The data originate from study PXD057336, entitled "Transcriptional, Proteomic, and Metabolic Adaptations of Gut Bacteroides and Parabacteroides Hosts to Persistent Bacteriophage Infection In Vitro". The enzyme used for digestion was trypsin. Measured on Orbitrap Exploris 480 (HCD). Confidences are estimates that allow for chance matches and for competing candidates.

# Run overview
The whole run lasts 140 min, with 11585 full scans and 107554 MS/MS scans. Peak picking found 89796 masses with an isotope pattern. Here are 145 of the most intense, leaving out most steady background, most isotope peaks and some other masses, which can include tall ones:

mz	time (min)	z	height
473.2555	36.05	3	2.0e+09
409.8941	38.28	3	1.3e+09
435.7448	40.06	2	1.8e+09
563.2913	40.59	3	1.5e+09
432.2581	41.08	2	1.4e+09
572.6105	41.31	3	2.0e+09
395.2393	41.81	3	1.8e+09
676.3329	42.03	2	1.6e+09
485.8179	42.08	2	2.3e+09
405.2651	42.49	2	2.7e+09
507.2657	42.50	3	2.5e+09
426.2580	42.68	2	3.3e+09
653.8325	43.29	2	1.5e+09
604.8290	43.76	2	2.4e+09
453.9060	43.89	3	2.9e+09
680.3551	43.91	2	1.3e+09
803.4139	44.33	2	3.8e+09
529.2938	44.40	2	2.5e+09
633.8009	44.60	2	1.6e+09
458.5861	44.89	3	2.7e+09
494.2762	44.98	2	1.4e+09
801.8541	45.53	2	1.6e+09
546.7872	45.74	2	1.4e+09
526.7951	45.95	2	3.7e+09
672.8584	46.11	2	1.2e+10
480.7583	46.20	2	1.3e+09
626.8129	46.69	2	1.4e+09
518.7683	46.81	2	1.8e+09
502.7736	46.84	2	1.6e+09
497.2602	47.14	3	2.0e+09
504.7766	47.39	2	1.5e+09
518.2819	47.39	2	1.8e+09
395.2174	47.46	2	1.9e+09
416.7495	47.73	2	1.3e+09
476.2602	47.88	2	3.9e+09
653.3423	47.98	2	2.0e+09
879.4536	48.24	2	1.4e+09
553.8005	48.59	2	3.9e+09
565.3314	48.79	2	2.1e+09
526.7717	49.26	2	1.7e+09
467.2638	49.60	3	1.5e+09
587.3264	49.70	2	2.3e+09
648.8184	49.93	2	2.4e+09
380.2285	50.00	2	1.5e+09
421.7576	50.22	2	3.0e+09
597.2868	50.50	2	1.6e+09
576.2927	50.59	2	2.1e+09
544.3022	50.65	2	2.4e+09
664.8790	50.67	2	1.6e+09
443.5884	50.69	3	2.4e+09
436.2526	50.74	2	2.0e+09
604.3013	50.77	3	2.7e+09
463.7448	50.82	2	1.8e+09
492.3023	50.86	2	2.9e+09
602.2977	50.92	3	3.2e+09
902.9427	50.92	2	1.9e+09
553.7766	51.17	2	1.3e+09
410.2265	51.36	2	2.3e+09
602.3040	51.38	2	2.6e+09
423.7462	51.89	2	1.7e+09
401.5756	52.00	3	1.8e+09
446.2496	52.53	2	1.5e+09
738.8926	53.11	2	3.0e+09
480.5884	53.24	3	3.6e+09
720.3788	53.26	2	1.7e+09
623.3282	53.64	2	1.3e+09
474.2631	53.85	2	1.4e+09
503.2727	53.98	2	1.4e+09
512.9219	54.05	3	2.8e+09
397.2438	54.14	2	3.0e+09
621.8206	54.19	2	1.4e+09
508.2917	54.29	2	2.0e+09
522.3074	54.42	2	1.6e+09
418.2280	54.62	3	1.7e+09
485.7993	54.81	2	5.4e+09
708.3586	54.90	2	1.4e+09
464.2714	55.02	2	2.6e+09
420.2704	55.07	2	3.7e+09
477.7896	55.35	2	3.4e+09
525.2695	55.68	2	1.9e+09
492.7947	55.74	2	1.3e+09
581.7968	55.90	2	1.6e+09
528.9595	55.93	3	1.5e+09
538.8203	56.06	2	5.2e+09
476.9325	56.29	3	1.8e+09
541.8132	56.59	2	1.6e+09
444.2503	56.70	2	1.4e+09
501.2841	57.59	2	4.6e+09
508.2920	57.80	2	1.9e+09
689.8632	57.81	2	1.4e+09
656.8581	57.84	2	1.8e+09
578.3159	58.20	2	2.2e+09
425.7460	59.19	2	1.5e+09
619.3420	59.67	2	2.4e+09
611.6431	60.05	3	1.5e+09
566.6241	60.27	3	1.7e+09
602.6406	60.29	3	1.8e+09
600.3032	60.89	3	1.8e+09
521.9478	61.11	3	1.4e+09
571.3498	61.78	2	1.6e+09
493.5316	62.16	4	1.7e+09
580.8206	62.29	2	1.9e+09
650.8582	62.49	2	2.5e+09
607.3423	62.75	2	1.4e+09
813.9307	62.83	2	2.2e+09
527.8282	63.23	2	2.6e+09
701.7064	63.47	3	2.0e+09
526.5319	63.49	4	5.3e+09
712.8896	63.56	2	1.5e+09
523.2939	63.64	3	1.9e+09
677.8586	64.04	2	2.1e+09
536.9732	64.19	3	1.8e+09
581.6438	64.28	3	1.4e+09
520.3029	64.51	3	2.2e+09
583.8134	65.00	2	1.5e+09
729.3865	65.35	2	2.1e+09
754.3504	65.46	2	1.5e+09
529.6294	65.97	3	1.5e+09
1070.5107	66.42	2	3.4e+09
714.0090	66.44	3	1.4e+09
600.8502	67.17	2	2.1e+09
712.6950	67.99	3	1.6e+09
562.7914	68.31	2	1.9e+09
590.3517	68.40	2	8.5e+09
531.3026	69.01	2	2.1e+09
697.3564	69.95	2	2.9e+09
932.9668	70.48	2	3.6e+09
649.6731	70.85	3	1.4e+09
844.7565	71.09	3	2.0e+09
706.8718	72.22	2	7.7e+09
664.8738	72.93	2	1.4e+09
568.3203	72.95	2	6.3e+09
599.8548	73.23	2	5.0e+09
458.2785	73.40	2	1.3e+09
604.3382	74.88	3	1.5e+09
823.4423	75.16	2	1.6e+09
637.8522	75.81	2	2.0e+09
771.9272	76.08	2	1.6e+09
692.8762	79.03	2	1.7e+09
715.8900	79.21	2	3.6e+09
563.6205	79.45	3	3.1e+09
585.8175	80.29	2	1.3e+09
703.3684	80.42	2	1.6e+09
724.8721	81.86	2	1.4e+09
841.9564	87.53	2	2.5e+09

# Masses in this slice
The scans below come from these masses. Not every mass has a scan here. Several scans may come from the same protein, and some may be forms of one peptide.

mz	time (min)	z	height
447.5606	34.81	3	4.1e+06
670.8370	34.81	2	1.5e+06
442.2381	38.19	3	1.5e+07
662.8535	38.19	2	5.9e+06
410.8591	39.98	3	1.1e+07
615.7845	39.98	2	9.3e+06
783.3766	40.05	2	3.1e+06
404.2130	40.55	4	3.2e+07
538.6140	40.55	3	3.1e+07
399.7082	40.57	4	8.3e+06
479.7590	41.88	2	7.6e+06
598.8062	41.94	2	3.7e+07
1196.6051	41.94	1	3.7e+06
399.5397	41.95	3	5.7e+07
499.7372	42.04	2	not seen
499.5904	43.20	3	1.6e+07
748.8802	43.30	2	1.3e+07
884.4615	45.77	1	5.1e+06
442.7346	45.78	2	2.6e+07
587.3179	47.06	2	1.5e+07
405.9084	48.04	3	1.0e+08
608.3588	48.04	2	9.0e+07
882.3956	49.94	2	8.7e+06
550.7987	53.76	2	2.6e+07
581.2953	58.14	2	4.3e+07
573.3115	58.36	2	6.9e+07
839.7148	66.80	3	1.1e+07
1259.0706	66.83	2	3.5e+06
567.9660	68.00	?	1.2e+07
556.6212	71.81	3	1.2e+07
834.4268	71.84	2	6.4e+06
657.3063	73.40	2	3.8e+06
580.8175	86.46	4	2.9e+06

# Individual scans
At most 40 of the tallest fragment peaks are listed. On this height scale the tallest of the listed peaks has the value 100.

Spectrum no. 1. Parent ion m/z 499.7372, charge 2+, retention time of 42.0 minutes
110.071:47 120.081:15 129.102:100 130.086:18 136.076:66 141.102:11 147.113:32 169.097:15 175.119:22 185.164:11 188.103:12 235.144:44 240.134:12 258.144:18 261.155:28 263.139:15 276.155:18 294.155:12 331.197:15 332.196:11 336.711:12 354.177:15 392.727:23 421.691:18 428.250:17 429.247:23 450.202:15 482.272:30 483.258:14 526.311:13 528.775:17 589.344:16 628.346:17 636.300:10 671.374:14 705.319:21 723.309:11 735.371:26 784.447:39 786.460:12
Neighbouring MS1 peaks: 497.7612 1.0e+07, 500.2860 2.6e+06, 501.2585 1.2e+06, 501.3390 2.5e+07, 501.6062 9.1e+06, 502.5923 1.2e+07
Best hit: VGHWQDEK
Estimated probability: 99%
Peaks accounted for: a2 (129.102); imm(H) (110.071); y1 (147.113); y5 (705.319); y2 (276.155); y6^2 (421.691); y2-H2O (258.144); y1-NH3 (130.086); y7^2 (450.202); b3 (294.155)

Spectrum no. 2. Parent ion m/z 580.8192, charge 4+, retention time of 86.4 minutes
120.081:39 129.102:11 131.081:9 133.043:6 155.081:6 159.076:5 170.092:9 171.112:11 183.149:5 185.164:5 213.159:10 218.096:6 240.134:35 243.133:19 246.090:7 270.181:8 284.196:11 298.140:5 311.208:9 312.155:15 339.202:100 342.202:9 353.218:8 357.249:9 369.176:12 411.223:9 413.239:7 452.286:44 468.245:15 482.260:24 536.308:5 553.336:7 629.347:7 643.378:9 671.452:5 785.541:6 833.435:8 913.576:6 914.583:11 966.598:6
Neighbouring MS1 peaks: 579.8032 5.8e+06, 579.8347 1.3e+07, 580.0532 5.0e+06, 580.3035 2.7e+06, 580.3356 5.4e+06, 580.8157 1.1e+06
Best hit: SAILQAHMLEVC[Carbamidomethyl]PLIAEAKPK picked at isotope +1
Estimated probability: 25%
Could also be: other (75%)
Peaks accounted for: y1-H2O (129.102); y6 (643.378); a2 (131.081); imm(C(cam)) (133.043); y9 (966.598); b2 (159.076)

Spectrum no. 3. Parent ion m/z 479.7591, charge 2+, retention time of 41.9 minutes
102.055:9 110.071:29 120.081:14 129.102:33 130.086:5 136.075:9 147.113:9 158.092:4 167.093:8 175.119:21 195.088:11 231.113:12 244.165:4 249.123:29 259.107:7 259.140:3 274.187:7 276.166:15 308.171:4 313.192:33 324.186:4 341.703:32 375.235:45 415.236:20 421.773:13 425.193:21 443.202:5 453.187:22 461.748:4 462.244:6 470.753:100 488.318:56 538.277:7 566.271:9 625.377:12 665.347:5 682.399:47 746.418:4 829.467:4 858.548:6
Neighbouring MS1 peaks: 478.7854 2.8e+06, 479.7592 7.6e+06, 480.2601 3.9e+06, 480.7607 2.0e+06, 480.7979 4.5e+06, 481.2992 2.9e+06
Best hit: EFGHIVTR
Estimated probability: 99%
Peaks accounted for: precursor-H2O^2 (470.753); y4 (488.318); y6 (682.399); y3 (375.235); y5^2 (313.192); y6^2 (341.703); a2 (249.123); imm(H) (110.071); b4-H2O (453.187); y1 (175.119); y7^2 (415.236); y2 (276.166); imm(F) (120.081); y5 (625.377); internal-GH (195.088); a1 (102.055); b5-H2O (566.271); internal-GH-CO (167.093); b2-H2O (259.107); y7 (829.467); internal-GHI (308.171); y1-NH3 (158.092); y2-NH3 (259.140)

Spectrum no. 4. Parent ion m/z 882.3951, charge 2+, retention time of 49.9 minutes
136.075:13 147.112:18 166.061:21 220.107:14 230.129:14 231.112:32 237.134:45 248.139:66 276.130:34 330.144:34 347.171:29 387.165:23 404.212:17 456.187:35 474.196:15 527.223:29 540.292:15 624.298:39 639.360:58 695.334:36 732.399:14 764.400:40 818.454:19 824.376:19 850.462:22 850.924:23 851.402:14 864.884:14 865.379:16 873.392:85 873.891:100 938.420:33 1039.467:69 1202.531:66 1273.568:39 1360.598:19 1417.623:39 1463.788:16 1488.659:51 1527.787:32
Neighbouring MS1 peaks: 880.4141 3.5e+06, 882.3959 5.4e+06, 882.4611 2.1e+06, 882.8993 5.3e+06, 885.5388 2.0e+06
Best hit: QFAGSAYTNEAGYQEK
Estimated probability: 99%
Peaks accounted for: precursor-H2O^2 M+1 (873.891); precursor-H2O^2 (873.392); y9 (1039.467); a2 (248.139); y10 (1202.531); y13 (1417.623); y11 (1273.568); y5 (624.298); y6 (695.334); b3-NH3 (330.144); y8 (938.420); b3 (347.171); b4-NH3 (387.165); y7 (824.376); y1 (147.112); y3 (404.212); b5-NH3 (474.196); imm(Y) (136.075)

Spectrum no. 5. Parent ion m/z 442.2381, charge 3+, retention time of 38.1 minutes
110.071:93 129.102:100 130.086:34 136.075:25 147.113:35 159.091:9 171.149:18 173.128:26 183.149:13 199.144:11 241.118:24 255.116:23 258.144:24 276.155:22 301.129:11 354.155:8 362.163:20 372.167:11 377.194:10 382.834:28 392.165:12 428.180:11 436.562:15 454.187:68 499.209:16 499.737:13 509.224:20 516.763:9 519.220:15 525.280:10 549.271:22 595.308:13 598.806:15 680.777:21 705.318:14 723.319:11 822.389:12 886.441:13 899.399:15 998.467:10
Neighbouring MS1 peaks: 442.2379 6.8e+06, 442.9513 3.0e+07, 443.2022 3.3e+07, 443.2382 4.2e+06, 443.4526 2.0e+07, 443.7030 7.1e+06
Relative to scan 1, this peptide measures about 326.23 Da heavier. Recurring here: that scan's y1, y2 and y5.
Best hit: KVVVGHWQDEK
Estimated probability: 99%
Peaks accounted for: y1-H2O (129.102); imm(H) (110.071); y1 (147.113); y1-NH3 (130.086); y2-H2O (258.144); y9^2 (549.271); y2 (276.155); internal-GHWQ (509.224); precursor-NH3^3 (436.562); y7 (899.399); y10^2 (598.806); y5 (705.318); y8^2 (499.737); y8 (998.467); b9^2 (525.280); imm(W) (159.091); b9-NH3^2 (516.763)

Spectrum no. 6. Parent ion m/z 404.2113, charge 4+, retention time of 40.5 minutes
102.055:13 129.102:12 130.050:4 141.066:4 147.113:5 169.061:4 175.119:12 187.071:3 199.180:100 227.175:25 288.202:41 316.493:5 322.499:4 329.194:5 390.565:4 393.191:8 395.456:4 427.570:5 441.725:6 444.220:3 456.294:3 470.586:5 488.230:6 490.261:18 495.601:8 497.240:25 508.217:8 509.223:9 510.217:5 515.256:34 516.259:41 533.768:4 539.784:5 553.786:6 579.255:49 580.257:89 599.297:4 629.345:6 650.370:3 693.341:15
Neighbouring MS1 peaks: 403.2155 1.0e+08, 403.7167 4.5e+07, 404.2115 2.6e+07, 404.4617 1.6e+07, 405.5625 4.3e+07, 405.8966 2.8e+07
Best hit: EGEEGKRPQLSDLR
Estimated probability: 90%
Peaks accounted for: y2 (288.202); b9-H2O^2 (497.240); y4 (490.261); a1 (102.055); y1 (175.119); y13^3 (495.601); b10-H2O^2 (553.786); y10^3 (390.565); b2-H2O (169.061); b2 (187.071)

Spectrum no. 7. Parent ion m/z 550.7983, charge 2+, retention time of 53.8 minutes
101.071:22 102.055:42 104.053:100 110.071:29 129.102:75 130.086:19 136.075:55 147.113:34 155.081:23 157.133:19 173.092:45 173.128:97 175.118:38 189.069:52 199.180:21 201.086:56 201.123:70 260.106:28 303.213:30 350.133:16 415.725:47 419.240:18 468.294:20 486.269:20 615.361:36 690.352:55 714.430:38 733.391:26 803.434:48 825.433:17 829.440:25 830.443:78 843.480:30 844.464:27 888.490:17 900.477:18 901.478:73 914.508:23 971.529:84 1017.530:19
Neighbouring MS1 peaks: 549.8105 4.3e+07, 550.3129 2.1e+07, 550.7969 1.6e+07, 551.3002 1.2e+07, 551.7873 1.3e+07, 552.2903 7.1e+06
Best hit: TVAPTLDEVR
Estimated probability: 90%
Peaks accounted for: a2 (173.128); b2 (201.123); imm(E) (102.055); y1 (175.118); y7 (829.440); y8 (900.477)
Likely co-fragmented peptide: MGAEVFHALK (2+, m/z 551.79): y1 (147.113); b2 (189.069); b3 (260.106); y4 (468.294); y5 (615.361); y6 (714.430); y8 (914.508); y9 (971.529)

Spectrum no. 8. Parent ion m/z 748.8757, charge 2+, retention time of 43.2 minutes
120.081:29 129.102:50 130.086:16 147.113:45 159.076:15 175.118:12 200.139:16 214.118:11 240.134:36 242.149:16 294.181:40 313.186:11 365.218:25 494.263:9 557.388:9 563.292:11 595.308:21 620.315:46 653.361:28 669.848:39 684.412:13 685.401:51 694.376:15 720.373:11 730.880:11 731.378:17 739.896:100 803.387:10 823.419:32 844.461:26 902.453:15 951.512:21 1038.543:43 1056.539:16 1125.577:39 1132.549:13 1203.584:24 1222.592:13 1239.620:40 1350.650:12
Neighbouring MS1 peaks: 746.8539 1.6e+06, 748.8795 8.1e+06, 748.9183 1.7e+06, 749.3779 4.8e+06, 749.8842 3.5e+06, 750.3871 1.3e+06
Best hit: GTVNSSKEVTEAFK
Estimated probability: 90%
Peaks accounted for: y1-H2O (129.102); y11^2 (620.315); y1 (147.113); y9 (1038.543); y2 (294.181); y11 (1239.620); y12^2 (669.848); y10 (1125.577); b3-H2O (240.134); y7 (823.419); imm(F) (120.081); y3 (365.218); b12 (1203.584); y5 (595.308); y8 (951.512); y1-NH3 (130.086); b9 (902.453); y6 (694.376); b2 (159.076); b11 (1132.549); y11-NH3 (1222.592); b13 (1350.650); y13^2 (720.373); y10^2 (563.292); internal-VN (214.118); b8 (803.387); y4 (494.263)

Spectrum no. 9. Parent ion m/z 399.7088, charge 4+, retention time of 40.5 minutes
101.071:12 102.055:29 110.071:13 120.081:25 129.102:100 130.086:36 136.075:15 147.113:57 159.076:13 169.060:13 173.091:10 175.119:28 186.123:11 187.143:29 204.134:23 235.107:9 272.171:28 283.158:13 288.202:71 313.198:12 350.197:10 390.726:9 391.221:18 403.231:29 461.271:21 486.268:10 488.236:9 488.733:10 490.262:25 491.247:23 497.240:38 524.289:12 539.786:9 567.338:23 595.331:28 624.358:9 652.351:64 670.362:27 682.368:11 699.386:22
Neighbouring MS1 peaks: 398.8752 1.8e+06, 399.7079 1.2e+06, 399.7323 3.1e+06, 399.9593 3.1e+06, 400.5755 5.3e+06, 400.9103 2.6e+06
Best hit: EGEE[Dehydrated]GKRPQLSDLR
Estimated probability: 15%
Could also be: EGE[Dehydrated]EGKRPQLSDLR (15%); E[Dehydrated]GEEGKRPQLSDLR (10%); other (60%)
The peaks do not settle the modification site.
Peaks accounted for (first sequence): y2 (288.202); b9^2 (497.240); a1 (102.055); y3 (403.231); y1 (175.119); y4 (490.262); a2 (159.076); b2-H2O (169.060); imm(Q) (101.071); b9-H2O^2 M+1 (488.733); b9-H2O^2 (488.236)

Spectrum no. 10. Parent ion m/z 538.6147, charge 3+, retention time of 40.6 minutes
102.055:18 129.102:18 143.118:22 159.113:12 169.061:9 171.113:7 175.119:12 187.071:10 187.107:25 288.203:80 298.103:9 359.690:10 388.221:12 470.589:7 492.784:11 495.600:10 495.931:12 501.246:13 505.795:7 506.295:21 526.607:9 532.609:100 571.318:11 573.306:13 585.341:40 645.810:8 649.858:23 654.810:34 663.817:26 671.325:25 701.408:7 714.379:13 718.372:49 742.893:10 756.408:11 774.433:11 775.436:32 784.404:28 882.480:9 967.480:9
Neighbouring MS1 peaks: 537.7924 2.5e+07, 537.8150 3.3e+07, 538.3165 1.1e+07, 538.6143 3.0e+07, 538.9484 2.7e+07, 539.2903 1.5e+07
Same neutral mass as scan 6, in a different charge state and at about the same time. The peaks in common include that scan's b2, y1, y2 and y13^3.
Best hit: EGEEGKRPQLSDLR
Estimated probability: 99%
Peaks accounted for: precursor-H2O^3 (532.609); y2 (288.203); y10^2 (585.341); b12-H2O^2 (654.810); b12^2 (663.817); y11^2 (649.858); a1 (102.055); y12^2 (714.379); y13^3 M+1 (495.931); y1 (175.119); y8^2 (492.784); y13^2 (742.893); y13^3 (495.600); b2 (187.071); b2-H2O (169.061); b3-H2O (298.103)

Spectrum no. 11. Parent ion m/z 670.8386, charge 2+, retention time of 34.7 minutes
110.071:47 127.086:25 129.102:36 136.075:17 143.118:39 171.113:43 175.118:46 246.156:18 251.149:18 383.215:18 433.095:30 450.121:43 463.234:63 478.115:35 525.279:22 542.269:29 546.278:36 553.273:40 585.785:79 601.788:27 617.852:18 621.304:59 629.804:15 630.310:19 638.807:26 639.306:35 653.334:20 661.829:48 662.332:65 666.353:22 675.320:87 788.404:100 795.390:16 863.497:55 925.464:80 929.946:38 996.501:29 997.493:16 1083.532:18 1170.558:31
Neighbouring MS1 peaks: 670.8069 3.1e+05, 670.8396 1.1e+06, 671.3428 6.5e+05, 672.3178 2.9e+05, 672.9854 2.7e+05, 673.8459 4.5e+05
Best hit: VASSAHIEYHAR
Estimated probability: 99%
Peaks accounted for: y6 (788.404); y5 (675.320); y7 (925.464); y10^2 (585.785); precursor-NH3^2 (662.332); y7^2 (463.234); y11^2 (621.304); precursor-H2O^2 (661.829); imm(H) (110.071); y1 (175.118); b2 (171.113); b6 (553.273); a2 (143.118); y4 (546.278); y10 (1170.558); y9^2 (542.269); y8 (996.501); a6 (525.279); b7 (666.353); y9 (1083.532); y3 (383.215); y2 (246.156); internal-HI (251.149); imm(Y) (136.075)

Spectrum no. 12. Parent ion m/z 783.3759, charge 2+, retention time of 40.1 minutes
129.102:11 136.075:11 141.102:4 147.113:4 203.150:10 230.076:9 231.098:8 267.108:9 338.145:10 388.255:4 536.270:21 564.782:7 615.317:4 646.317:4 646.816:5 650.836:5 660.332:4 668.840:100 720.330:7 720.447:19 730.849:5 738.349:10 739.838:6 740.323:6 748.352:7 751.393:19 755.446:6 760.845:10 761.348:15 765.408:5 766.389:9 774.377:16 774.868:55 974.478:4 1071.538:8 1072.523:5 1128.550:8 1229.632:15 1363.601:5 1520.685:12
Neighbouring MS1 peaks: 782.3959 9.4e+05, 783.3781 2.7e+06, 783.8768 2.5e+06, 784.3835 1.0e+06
Best hit: EVTEAFKAANNDEK
Estimated probability: 60%
Could also be: other (40%)
Peaks accounted for: precursor-NH3^2 (774.868); precursor-H2O^2 (774.377); y7 (761.348); y1-H2O (129.102); y1 (147.113)

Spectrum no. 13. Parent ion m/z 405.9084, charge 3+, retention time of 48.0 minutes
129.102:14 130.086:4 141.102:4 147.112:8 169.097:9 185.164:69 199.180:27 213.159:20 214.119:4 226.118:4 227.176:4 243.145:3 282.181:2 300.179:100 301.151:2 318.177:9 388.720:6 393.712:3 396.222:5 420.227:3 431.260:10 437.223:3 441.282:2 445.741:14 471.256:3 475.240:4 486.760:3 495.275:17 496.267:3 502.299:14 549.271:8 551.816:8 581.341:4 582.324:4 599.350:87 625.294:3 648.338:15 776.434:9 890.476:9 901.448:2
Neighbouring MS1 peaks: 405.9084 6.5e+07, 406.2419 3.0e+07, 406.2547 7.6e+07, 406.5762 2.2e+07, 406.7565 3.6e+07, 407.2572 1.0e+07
Best hit: LIVNKVEC[Carbamidomethyl]IK
Estimated probability: 99%
Peaks accounted for: a2 (199.180); y8^2 (495.275); y5 (648.338); y1-H2O (129.102); y7^2 (445.741); y6 (776.434); y7 (890.476); y4 (549.271); y1 (147.112); y9^2 (551.816); y6^2 (388.720); b2 (227.176); y1-NH3 (130.086); y8-NH3^2 (486.760); y3 (420.227); internal-NKVE (471.256); internal-VNKV (441.282)
Likely co-fragmented peptide: VIPALNGK (2+, m/z 406.25): b2 (213.159); y3 (318.177); y4 (431.260); y5 (502.299); y6 (599.350)

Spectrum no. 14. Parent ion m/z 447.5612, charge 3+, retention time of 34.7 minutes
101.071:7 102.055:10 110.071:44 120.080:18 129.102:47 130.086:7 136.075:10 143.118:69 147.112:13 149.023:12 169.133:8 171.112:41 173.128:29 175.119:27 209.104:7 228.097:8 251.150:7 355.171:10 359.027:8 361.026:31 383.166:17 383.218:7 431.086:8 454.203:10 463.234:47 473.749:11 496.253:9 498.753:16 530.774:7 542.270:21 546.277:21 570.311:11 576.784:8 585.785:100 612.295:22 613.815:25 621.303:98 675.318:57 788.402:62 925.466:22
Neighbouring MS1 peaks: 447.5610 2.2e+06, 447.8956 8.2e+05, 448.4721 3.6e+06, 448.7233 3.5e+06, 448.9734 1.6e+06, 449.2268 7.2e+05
The same neutral mass as scan 11, in a different charge state and at about the same time. Recurring here: that scan's y4, y5, y6, y7, y7^2, y9^2, y10^2 and y11^2.
Best hit: VASSAHIEYHAR
Estimated probability: 99%
Peaks accounted for: y10^2 (585.785); y11^2 (621.303); a2 (143.118); y6 (788.402); y5 (675.318); y7^2 (463.234); imm(H) (110.071); b2 (171.112); y1 (175.119); y11-H2O^2 (612.295); y7 (925.466); y9^2 (542.270); y4 (546.277); internal-SSAH (383.166); y8^2 (498.753); imm(Y) (136.075); imm(E) (102.055); y10-H2O^2 (576.784); internal-HI (251.150); y3 (383.218); internal-AH (209.104)

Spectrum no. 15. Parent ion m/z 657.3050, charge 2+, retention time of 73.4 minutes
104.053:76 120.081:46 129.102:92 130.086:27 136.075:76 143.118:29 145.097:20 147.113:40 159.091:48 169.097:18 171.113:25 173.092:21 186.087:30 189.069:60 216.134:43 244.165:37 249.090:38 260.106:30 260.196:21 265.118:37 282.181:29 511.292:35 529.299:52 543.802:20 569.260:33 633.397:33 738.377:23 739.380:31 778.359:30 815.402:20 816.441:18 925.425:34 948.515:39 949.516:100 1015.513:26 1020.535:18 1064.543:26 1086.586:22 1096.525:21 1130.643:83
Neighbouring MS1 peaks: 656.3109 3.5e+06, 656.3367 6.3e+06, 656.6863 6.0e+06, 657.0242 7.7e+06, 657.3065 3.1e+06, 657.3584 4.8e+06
Best hit: TTWFMSQGMPK
Estimated probability: 90%
Peaks accounted for: y1-H2O (129.102); imm(M) (104.053); imm(W) (159.091); imm(F) (120.081); y1 (147.113); y2 (244.165); y8 (925.425); y7 (778.359); y1-NH3 (130.086)

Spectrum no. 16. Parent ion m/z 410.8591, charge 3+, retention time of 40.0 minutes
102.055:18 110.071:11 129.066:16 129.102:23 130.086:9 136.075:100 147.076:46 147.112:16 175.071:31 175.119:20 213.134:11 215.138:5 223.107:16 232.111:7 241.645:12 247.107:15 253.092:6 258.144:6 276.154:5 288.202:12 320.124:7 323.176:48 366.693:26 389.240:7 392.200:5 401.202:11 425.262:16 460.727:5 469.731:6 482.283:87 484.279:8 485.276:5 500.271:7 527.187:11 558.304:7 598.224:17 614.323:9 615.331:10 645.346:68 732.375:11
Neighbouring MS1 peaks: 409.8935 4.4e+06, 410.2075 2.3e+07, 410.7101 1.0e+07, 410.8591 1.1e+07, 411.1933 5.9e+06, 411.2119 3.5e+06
Best hit: EYDHAPELEK
Estimated probability: 99%
Peaks accounted for: imm(Y) (136.075); y1-H2O (129.102); a1 (102.055); b5-H2O (598.224); y1 (147.112); b4-H2O (527.187); imm(H) (110.071); y5 (615.331); y1-NH3 (130.086); y4-H2O (500.271); y3 (389.240); y2-H2O (258.144); y8^2 (469.731); y8-H2O^2 (460.727); y2 (276.154)

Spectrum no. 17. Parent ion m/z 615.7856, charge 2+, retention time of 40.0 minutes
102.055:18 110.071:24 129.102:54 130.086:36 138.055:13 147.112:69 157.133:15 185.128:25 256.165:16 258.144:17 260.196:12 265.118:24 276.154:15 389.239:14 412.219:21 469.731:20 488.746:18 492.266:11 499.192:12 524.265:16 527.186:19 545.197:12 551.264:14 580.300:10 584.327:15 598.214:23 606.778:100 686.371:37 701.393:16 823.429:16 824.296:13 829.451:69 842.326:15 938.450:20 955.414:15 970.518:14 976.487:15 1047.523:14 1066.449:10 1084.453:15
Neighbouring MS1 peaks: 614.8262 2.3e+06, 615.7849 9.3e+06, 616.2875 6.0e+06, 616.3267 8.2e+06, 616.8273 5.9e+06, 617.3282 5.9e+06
Same neutral mass as scan 16, in a different charge state and at about the same time. Recurring here: scan 16's y1, y2, y3 and y8^2.
Best hit: EYDHAPELEK
Estimated probability: 99%
Peaks accounted for: precursor-H2O^2 (606.778); y1 (147.112); y1-H2O (129.102); y6 (686.371); y1-NH3 (130.086); a2 (265.118); imm(H) (110.071); y7^2 (412.219); y8^2 (469.731); y8 (938.450); b4-H2O (527.186); a1 (102.055); y2-H2O (258.144); y7 (823.429); b8 (955.414); b7 (842.326); b9 (1084.453); y2 (276.154); y9^2 (551.264); y3 (389.239); b4 (545.197); b9-H2O (1066.449)
Likely co-fragmented peptide: LAAM[Oxidation]GAQNAQLK (2+, m/z 616.33): b2 (185.128); b3 (256.165); y2 (260.196); y6 (701.393); y8 (829.451); y9 (976.487); y10 (1047.523)

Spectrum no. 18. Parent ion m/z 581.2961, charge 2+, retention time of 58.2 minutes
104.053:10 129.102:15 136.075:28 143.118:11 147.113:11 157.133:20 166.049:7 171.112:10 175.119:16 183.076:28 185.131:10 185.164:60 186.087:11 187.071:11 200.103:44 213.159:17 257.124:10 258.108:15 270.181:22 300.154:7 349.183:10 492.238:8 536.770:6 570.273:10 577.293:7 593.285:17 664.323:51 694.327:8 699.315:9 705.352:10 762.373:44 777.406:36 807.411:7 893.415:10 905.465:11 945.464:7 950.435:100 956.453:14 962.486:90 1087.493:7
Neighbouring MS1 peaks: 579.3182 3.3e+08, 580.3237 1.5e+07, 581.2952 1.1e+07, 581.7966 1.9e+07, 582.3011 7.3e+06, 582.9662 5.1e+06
Best hit: AQGQIATWMR
Estimated probability: 99%
Peaks accounted for: y8 (962.486); y5 (664.323); b2 (200.103); y6 (777.406); b2-NH3 (183.076); y4 (593.285); y1 (175.119); internal-QG (186.087); y7 (905.465); imm(M) (104.053); b3 (257.124); y3 (492.238); y8-NH3 (945.464); y9-H2O^2 (536.770)
Likely co-fragmented peptide: VIGMGGALDSSR (2+, m/z 581.80): b2 (213.159); b3 (270.181); y3 (349.183); y5 (577.293); y7 (705.352); y8 (762.373); y9 (893.415); y10 (950.435)

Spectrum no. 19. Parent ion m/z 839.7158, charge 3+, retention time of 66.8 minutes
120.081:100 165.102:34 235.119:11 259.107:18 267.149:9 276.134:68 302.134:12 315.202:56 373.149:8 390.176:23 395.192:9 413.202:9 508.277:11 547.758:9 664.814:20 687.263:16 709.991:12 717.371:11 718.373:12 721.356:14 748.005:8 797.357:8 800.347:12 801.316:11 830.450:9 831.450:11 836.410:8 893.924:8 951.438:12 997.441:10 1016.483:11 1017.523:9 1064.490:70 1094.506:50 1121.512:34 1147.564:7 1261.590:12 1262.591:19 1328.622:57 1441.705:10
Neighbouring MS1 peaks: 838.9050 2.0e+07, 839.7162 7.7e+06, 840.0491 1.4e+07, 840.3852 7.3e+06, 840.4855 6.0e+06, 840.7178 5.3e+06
Best hit: FQNPEDDMVIPHPAEGGGATYGSK
Estimated probability: 90%
Peaks accounted for: imm(F) (120.081); y21^2 (1064.490); b2 (276.134); y14 (1328.622); y12 (1094.506); y22^2 (1121.512); b3 (390.176); y14^2 (664.814); b2-NH3 (259.107); internal-PEDDMV (687.263); y15^2 (721.356); y21^3 (709.991); y19^2 (951.438); internal-PH (235.119); y15 (1441.705); y12^2 (547.758); b3-NH3 (373.149); y22^3 (748.005); y17^2 (836.410); y18^2 (893.924)

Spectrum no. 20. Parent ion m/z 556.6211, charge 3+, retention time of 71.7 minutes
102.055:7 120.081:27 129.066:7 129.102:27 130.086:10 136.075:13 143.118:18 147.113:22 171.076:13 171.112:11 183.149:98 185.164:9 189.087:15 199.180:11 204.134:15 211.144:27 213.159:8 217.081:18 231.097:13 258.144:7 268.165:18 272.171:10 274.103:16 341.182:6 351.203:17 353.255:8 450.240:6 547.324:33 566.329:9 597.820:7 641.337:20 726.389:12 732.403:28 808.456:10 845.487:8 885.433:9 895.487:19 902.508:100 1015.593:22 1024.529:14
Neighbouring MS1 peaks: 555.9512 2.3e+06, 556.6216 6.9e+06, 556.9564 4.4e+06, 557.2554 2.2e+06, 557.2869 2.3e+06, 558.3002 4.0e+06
Best hit: TDGLSGLESGFTKLDK
Estimated probability: 99%
Peaks accounted for: imm(F) (120.081); y1-H2O (129.102); y1 (147.113); y12^2 (641.337); y8 (895.487); b2 (217.081); b3 (274.103); a2 (189.087); y9 (1024.529); y14^2 (726.389); y1-NH3 (130.086); y7 (808.456); imm(E) (102.055); internal-GLS (258.144); y11^2 (597.820)

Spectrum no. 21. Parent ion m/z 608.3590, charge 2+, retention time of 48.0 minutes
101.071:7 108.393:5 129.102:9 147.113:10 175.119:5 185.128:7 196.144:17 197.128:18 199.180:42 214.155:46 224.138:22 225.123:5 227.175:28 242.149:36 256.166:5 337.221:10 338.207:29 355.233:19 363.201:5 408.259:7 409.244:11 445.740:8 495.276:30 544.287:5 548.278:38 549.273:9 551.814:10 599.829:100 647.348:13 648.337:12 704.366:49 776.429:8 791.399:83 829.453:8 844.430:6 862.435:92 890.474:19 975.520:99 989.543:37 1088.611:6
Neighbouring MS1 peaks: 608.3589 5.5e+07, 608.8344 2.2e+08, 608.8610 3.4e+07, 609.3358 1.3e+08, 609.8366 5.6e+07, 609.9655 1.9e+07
The same neutral mass as scan 13, in a different charge state and at about the same time. The peaks in common include that scan's y1, y4, y5, y6, y7, y7^2, y8^2 and y9^2.
Best hit: LIVNKVEC[Carbamidomethyl]IK
Estimated probability: 99%
Peaks accounted for: a2 (199.180); y8 (989.543); y8^2 (495.276); b2 (227.175); y7 (890.474); y5 (648.337); y1 (147.113); y9^2 (551.814); y1-H2O (129.102); y4 (549.273); y6 (776.429); y7^2 (445.740)
Likely co-fragmented peptide: QLLASGVGQTSR (2+, m/z 608.83): y1 (175.119); b2 (242.149); b3 (355.233); y3 (363.201); y5 (548.278); y6 (647.348); y7 (704.366); y8 (791.399); y9 (862.435); y10 (975.520)

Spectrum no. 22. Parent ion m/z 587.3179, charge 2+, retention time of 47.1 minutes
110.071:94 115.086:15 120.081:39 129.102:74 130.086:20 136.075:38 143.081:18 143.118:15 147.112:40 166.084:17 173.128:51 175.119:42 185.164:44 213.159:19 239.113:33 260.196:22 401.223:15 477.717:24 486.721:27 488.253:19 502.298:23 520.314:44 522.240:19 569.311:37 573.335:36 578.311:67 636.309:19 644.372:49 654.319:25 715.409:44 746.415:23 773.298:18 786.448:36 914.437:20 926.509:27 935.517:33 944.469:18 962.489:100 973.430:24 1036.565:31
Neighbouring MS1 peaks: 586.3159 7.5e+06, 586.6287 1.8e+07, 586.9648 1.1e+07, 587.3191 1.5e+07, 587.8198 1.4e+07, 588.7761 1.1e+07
Best hit: HTSNTLPYLK
Estimated probability: 99%
Peaks accounted for: imm(H) (110.071); y1-H2O (129.102); precursor-H2O^2 (578.311); y4 (520.314); y1 (147.112); imm(Y) (136.075); b2 (239.113); y8 (935.517); y9 (1036.565); b6 (654.319); y4-H2O (502.298); y2 (260.196); b8 (914.437); y1-NH3 (130.086); b6-H2O (636.309)

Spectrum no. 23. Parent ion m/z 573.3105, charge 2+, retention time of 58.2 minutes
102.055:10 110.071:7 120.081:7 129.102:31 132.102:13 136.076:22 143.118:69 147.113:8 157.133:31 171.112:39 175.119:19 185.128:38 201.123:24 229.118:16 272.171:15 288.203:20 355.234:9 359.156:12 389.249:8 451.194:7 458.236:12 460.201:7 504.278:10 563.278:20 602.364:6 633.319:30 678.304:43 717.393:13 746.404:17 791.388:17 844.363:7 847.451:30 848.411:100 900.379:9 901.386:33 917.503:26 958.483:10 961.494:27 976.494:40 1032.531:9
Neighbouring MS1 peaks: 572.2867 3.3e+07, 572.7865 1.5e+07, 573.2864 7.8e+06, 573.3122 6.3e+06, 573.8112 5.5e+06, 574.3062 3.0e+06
Best hit: LAIGIDSETAR
Estimated probability: 99%
Peaks accounted for: y8 (848.411); y6 (678.304); b2 (185.128); a2 (157.133); y9 (961.494); y5 (563.278); y1 (175.119); y7 (791.388); y4-H2O (458.236); imm(E) (102.055); y10 (1032.531); b4 (355.234)
Likely co-fragmented peptide: AVETLEDTLR (2+, m/z 573.80): b2 (171.112); y2 (288.203); y3 (389.249); y4 (504.278); y5 (633.319); y6 (746.404); y7 (847.451); y8 (976.494)

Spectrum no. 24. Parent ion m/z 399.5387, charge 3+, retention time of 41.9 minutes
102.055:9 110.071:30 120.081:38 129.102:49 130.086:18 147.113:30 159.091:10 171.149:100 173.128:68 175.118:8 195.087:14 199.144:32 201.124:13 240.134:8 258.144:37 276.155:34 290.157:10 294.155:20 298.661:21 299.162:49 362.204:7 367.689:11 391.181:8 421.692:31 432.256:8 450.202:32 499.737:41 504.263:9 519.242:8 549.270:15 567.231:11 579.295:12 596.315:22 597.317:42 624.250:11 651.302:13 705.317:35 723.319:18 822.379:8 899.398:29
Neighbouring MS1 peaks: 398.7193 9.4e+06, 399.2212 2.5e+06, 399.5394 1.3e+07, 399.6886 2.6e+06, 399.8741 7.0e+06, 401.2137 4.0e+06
Relative to scan 5, the neutral mass is about 128.10 Da lighter. Shared peaks include scan 5's y1, y2, y5, y7, y8^2 and y9^2.
Best hit: VVVGHWQDEK
Estimated probability: 99%
Peaks accounted for: a2 (171.149); y1-H2O (129.102); y8^2 (499.737); y2-H2O (258.144); y5 (705.317); y2 (276.155); b2 (199.144); y7^2 (450.202); y6^2 (421.692); y1 (147.113); imm(H) (110.071); y7 (899.398); internal-VGH (294.155); y1-NH3 (130.086); y9^2 (549.270); internal-GH (195.087); internal-HWQD (567.231); imm(W) (159.091); imm(E) (102.055); y4 (519.242); y3 (391.181)

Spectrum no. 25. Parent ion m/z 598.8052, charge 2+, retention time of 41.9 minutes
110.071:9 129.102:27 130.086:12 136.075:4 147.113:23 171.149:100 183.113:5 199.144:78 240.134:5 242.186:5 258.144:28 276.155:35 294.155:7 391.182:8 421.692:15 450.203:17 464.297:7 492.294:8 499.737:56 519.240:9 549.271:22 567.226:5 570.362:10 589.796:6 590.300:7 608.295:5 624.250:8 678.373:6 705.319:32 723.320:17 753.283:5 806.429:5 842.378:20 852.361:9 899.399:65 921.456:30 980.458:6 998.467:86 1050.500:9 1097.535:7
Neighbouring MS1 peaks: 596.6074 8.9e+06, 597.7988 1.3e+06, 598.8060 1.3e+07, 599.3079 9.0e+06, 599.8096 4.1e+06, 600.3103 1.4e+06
The same neutral mass as scan 24, at another charge and at about the same time. The peaks in common include that scan's y3, y4, y5, y6^2, y7, y7^2, y8^2 and y9^2.
Best hit: VVVGHWQDEK
Estimated probability: 99%
Peaks accounted for: a2 (171.149); y8 (998.467); b2 (199.144); y7 (899.399); y8^2 (499.737); y2 (276.155); y5 (705.319); b8 (921.456); y2-H2O (258.144); y1-H2O (129.102); y1 (147.113); y9^2 (549.271); y6 (842.378); y7^2 (450.203); y6^2 (421.692); y1-NH3 (130.086); imm(H) (110.071); b9 (1050.500); y4 (519.240); b5 (492.294); y3 (391.182); y9 (1097.535); precursor-H2O^2 M+1 (590.300); a5 (464.297); internal-VGH (294.155); precursor-H2O^2 (589.796); y8-H2O (980.458); b6 (678.373); internal-HWQD (567.226); b7 (806.429)

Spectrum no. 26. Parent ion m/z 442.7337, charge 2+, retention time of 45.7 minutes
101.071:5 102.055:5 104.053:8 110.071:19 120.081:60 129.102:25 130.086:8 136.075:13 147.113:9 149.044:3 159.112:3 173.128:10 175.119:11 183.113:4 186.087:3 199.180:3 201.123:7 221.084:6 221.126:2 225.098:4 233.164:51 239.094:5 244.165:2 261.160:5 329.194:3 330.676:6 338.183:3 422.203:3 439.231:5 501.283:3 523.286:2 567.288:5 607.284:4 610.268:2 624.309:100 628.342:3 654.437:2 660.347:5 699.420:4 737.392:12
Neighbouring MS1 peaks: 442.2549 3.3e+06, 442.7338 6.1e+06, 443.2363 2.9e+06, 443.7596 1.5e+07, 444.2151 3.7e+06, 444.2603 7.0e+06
Best hit: FIGQYTR
Estimated probability: 99%
Peaks accounted for: y5 (624.309); imm(F) (120.081); a2 (233.164); imm(Y) (136.075); y6 (737.392); y1 (175.119); b2 (261.160); imm(Q) (101.071); y3 (439.231); y4 (567.288); y5-NH3 (607.284); y3-NH3 (422.203); internal-GQ (186.087)

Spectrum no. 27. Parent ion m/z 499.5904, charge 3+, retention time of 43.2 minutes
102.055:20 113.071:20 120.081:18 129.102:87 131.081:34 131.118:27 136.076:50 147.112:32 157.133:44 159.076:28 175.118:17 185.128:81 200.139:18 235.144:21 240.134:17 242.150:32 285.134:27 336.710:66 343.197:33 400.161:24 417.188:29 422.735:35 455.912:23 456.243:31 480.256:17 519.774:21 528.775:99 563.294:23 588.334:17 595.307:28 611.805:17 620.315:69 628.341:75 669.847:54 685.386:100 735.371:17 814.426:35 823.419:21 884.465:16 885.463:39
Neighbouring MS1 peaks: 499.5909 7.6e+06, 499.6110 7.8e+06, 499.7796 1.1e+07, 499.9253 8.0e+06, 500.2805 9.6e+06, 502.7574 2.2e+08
Same neutral mass as scan 8, in a different charge state and at about the same time. Recurring here: that scan's b2, y1, y5, y7, y10^2, y11^2 and y12^2.
Best hit: GTVNSSKEVTEAFK
Estimated probability: 99%
Peaks accounted for: y1-H2O (129.102); y11^2 (620.315); y12^2 (669.847); a2 (131.081); y1 (147.112); y5 (595.307); b2 (159.076); y10^2 (563.294); y9^2 (519.774); y7 (823.419); imm(E) (102.055); imm(F) (120.081); b3-H2O (240.134); y11-NH3^2 (611.805)
Likely co-fragmented peptide: IAEPAAEVAK (2+, m/z 499.78): b2 (185.128); y6 (588.334); y7 (685.386); y8 (814.426); y9 (885.463)

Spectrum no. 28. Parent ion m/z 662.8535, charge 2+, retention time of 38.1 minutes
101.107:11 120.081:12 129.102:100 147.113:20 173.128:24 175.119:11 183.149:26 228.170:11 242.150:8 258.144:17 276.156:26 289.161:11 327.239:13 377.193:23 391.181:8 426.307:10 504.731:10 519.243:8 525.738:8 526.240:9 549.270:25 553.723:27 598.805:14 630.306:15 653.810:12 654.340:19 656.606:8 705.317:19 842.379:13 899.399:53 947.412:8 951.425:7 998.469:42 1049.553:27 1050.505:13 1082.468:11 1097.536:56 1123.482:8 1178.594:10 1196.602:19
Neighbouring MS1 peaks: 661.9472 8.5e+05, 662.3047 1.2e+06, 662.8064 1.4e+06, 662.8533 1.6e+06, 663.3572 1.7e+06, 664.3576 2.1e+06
Same neutral mass as scan 5, in a different charge state and at about the same time. Shared peaks include scan 5's y1, y2, y5, y7, y8, y9^2 and y10^2.
Best hit: KVVVGHWQDEK
Estimated probability: 99%
Peaks accounted for: y1-H2O (129.102); y9 (1097.536); y7 (899.399); y8 (998.469); b9 (1049.553); y2 (276.156); y9^2 (549.270); y1 (147.113); y10 (1196.602); y5 (705.317); precursor-NH3^2 (654.340); y2-H2O (258.144); y10^2 (598.805); b3 (327.239); y6 (842.379); b2 (228.170); a1 (101.107); b4 (426.307); b10 (1178.594); y3 (391.181); y4 (519.243)

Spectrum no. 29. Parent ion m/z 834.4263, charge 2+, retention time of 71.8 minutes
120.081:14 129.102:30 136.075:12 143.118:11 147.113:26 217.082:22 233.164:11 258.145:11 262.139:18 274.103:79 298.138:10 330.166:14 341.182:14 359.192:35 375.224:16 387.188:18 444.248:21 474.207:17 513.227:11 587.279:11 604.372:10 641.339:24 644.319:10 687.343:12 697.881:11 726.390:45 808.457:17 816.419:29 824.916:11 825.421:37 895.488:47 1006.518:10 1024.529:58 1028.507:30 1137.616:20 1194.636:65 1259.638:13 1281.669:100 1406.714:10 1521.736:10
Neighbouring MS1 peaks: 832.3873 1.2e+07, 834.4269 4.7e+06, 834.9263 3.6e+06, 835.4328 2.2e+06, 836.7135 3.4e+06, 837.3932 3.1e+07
Same neutral mass as scan 20, in a different charge state and at about the same time. Shared peaks include scan 20's b2, b3, y1, y7, y8, y9, y12^2 and y14^2.
Best hit: TDGLSGLESGFTKLDK
Estimated probability: 99%
Peaks accounted for: y12 (1281.669); b3 (274.103); y11 (1194.636); y9 (1024.529); y8 (895.488); y14^2 (726.390); precursor-H2O^2 (825.421); a4 (359.192); y1-H2O (129.102); y1 (147.113); y12^2 (641.339); b2 (217.082); y10 (1137.616); y2 (262.139); b4 (387.188); y7 (808.457); y3 (375.224); imm(F) (120.081); internal-LES (330.166); y13^2 (697.881); b6-H2O (513.227); internal-GLS (258.145); y9-H2O (1006.518); b15 (1521.736); b7 (644.319); y5 (604.372); b14 (1406.714)

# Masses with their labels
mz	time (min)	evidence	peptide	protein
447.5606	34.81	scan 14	VASSAHIEYHAR	dnaB
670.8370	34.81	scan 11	VASSAHIEYHAR	dnaB
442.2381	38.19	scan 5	KVVVGHWQDEK	araA
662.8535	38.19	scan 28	KVVVGHWQDEK	araA
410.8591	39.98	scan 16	EYDHAPELEK	araA
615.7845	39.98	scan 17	EYDHAPELEK	araA
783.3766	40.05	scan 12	EVTEAFKAANNDEK (uncertain)	araA, if the peptide is right
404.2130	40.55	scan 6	EGEEGKRPQLSDLR	dnaB
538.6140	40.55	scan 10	EGEEGKRPQLSDLR	dnaB
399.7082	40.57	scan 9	EGEE[Dehydrated]GKRPQLSDLR (only a guess)	dnaB, if the peptide is right
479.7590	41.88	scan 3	EFGHIVTR	araA
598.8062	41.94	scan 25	VVVGHWQDEK	araA
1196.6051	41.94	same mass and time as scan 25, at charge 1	VVVGHWQDEK	araA
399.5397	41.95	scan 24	VVVGHWQDEK	araA
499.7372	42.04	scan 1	VGHWQDEK	araA
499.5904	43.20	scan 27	GTVNSSKEVTEAFK	araA
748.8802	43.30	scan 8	GTVNSSKEVTEAFK	araA
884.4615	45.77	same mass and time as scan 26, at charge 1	FIGQYTR	dnaB
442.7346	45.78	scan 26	FIGQYTR	dnaB
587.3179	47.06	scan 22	HTSNTLPYLK	Glutamine amidotransferase (A0A415MWK8)
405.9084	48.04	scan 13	LIVNKVEC[Carbamidomethyl]IK	araA
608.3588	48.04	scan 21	LIVNKVEC[Carbamidomethyl]IK	araA
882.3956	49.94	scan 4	QFAGSAYTNEAGYQEK	Glutamine amidotransferase (A0A415MWK8)
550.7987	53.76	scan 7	TVAPTLDEVR	Glutamine amidotransferase (A0A415MWK8)
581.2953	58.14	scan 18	AQGQIATWMR	araA
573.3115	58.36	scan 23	LAIGIDSETAR	araA
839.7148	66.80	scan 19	FQNPEDDMVIPHPAEGGGATYGSK	dnaB
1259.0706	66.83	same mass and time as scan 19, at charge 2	FQNPEDDMVIPHPAEGGGATYGSK	dnaB
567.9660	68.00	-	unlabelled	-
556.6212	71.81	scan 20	TDGLSGLESGFTKLDK	dnaB
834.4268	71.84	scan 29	TDGLSGLESGFTKLDK	dnaB
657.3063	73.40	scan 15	TTWFMSQGMPK	araA
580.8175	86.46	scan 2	SAILQAHMLEVC[Carbamidomethyl]PLIAEAKPK picked at isotope +1 (only a guess)	araA, if the peptide is right

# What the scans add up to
- Scans 1, 3, 5, 8, 13, 15, 16, 17, 18, 21, 23, 24, 25, 27 and 28: 10 peptides of L-arabinose isomerase (araA, A0A3E4KTX4, Bacteroides intestinalis). These scans cover residues 52-65, 132-139, 145-165, 236-245, 318-328, 371-381 and 405-414 of its 502 residues. Scans 2 and 12 may belong here too.
- Scans 4, 7 and 22: 3 peptides of Glutamine amidotransferase (DWZ95_22115, A0A415MWK8, Bacteroides intestinalis). These scans cover residues 41-50 and 124-149 of its 197 residues.
- Scans 6, 10, 11, 14, 19, 20, 26 and 29: 5 peptides of Replicative DNA helicase (dnaB, A0A412Y596, Bacteroides intestinalis). These scans cover residues 112-123, 196-211, 387-400 and 455-485 of its 519 residues. Scan 9 may belong here too.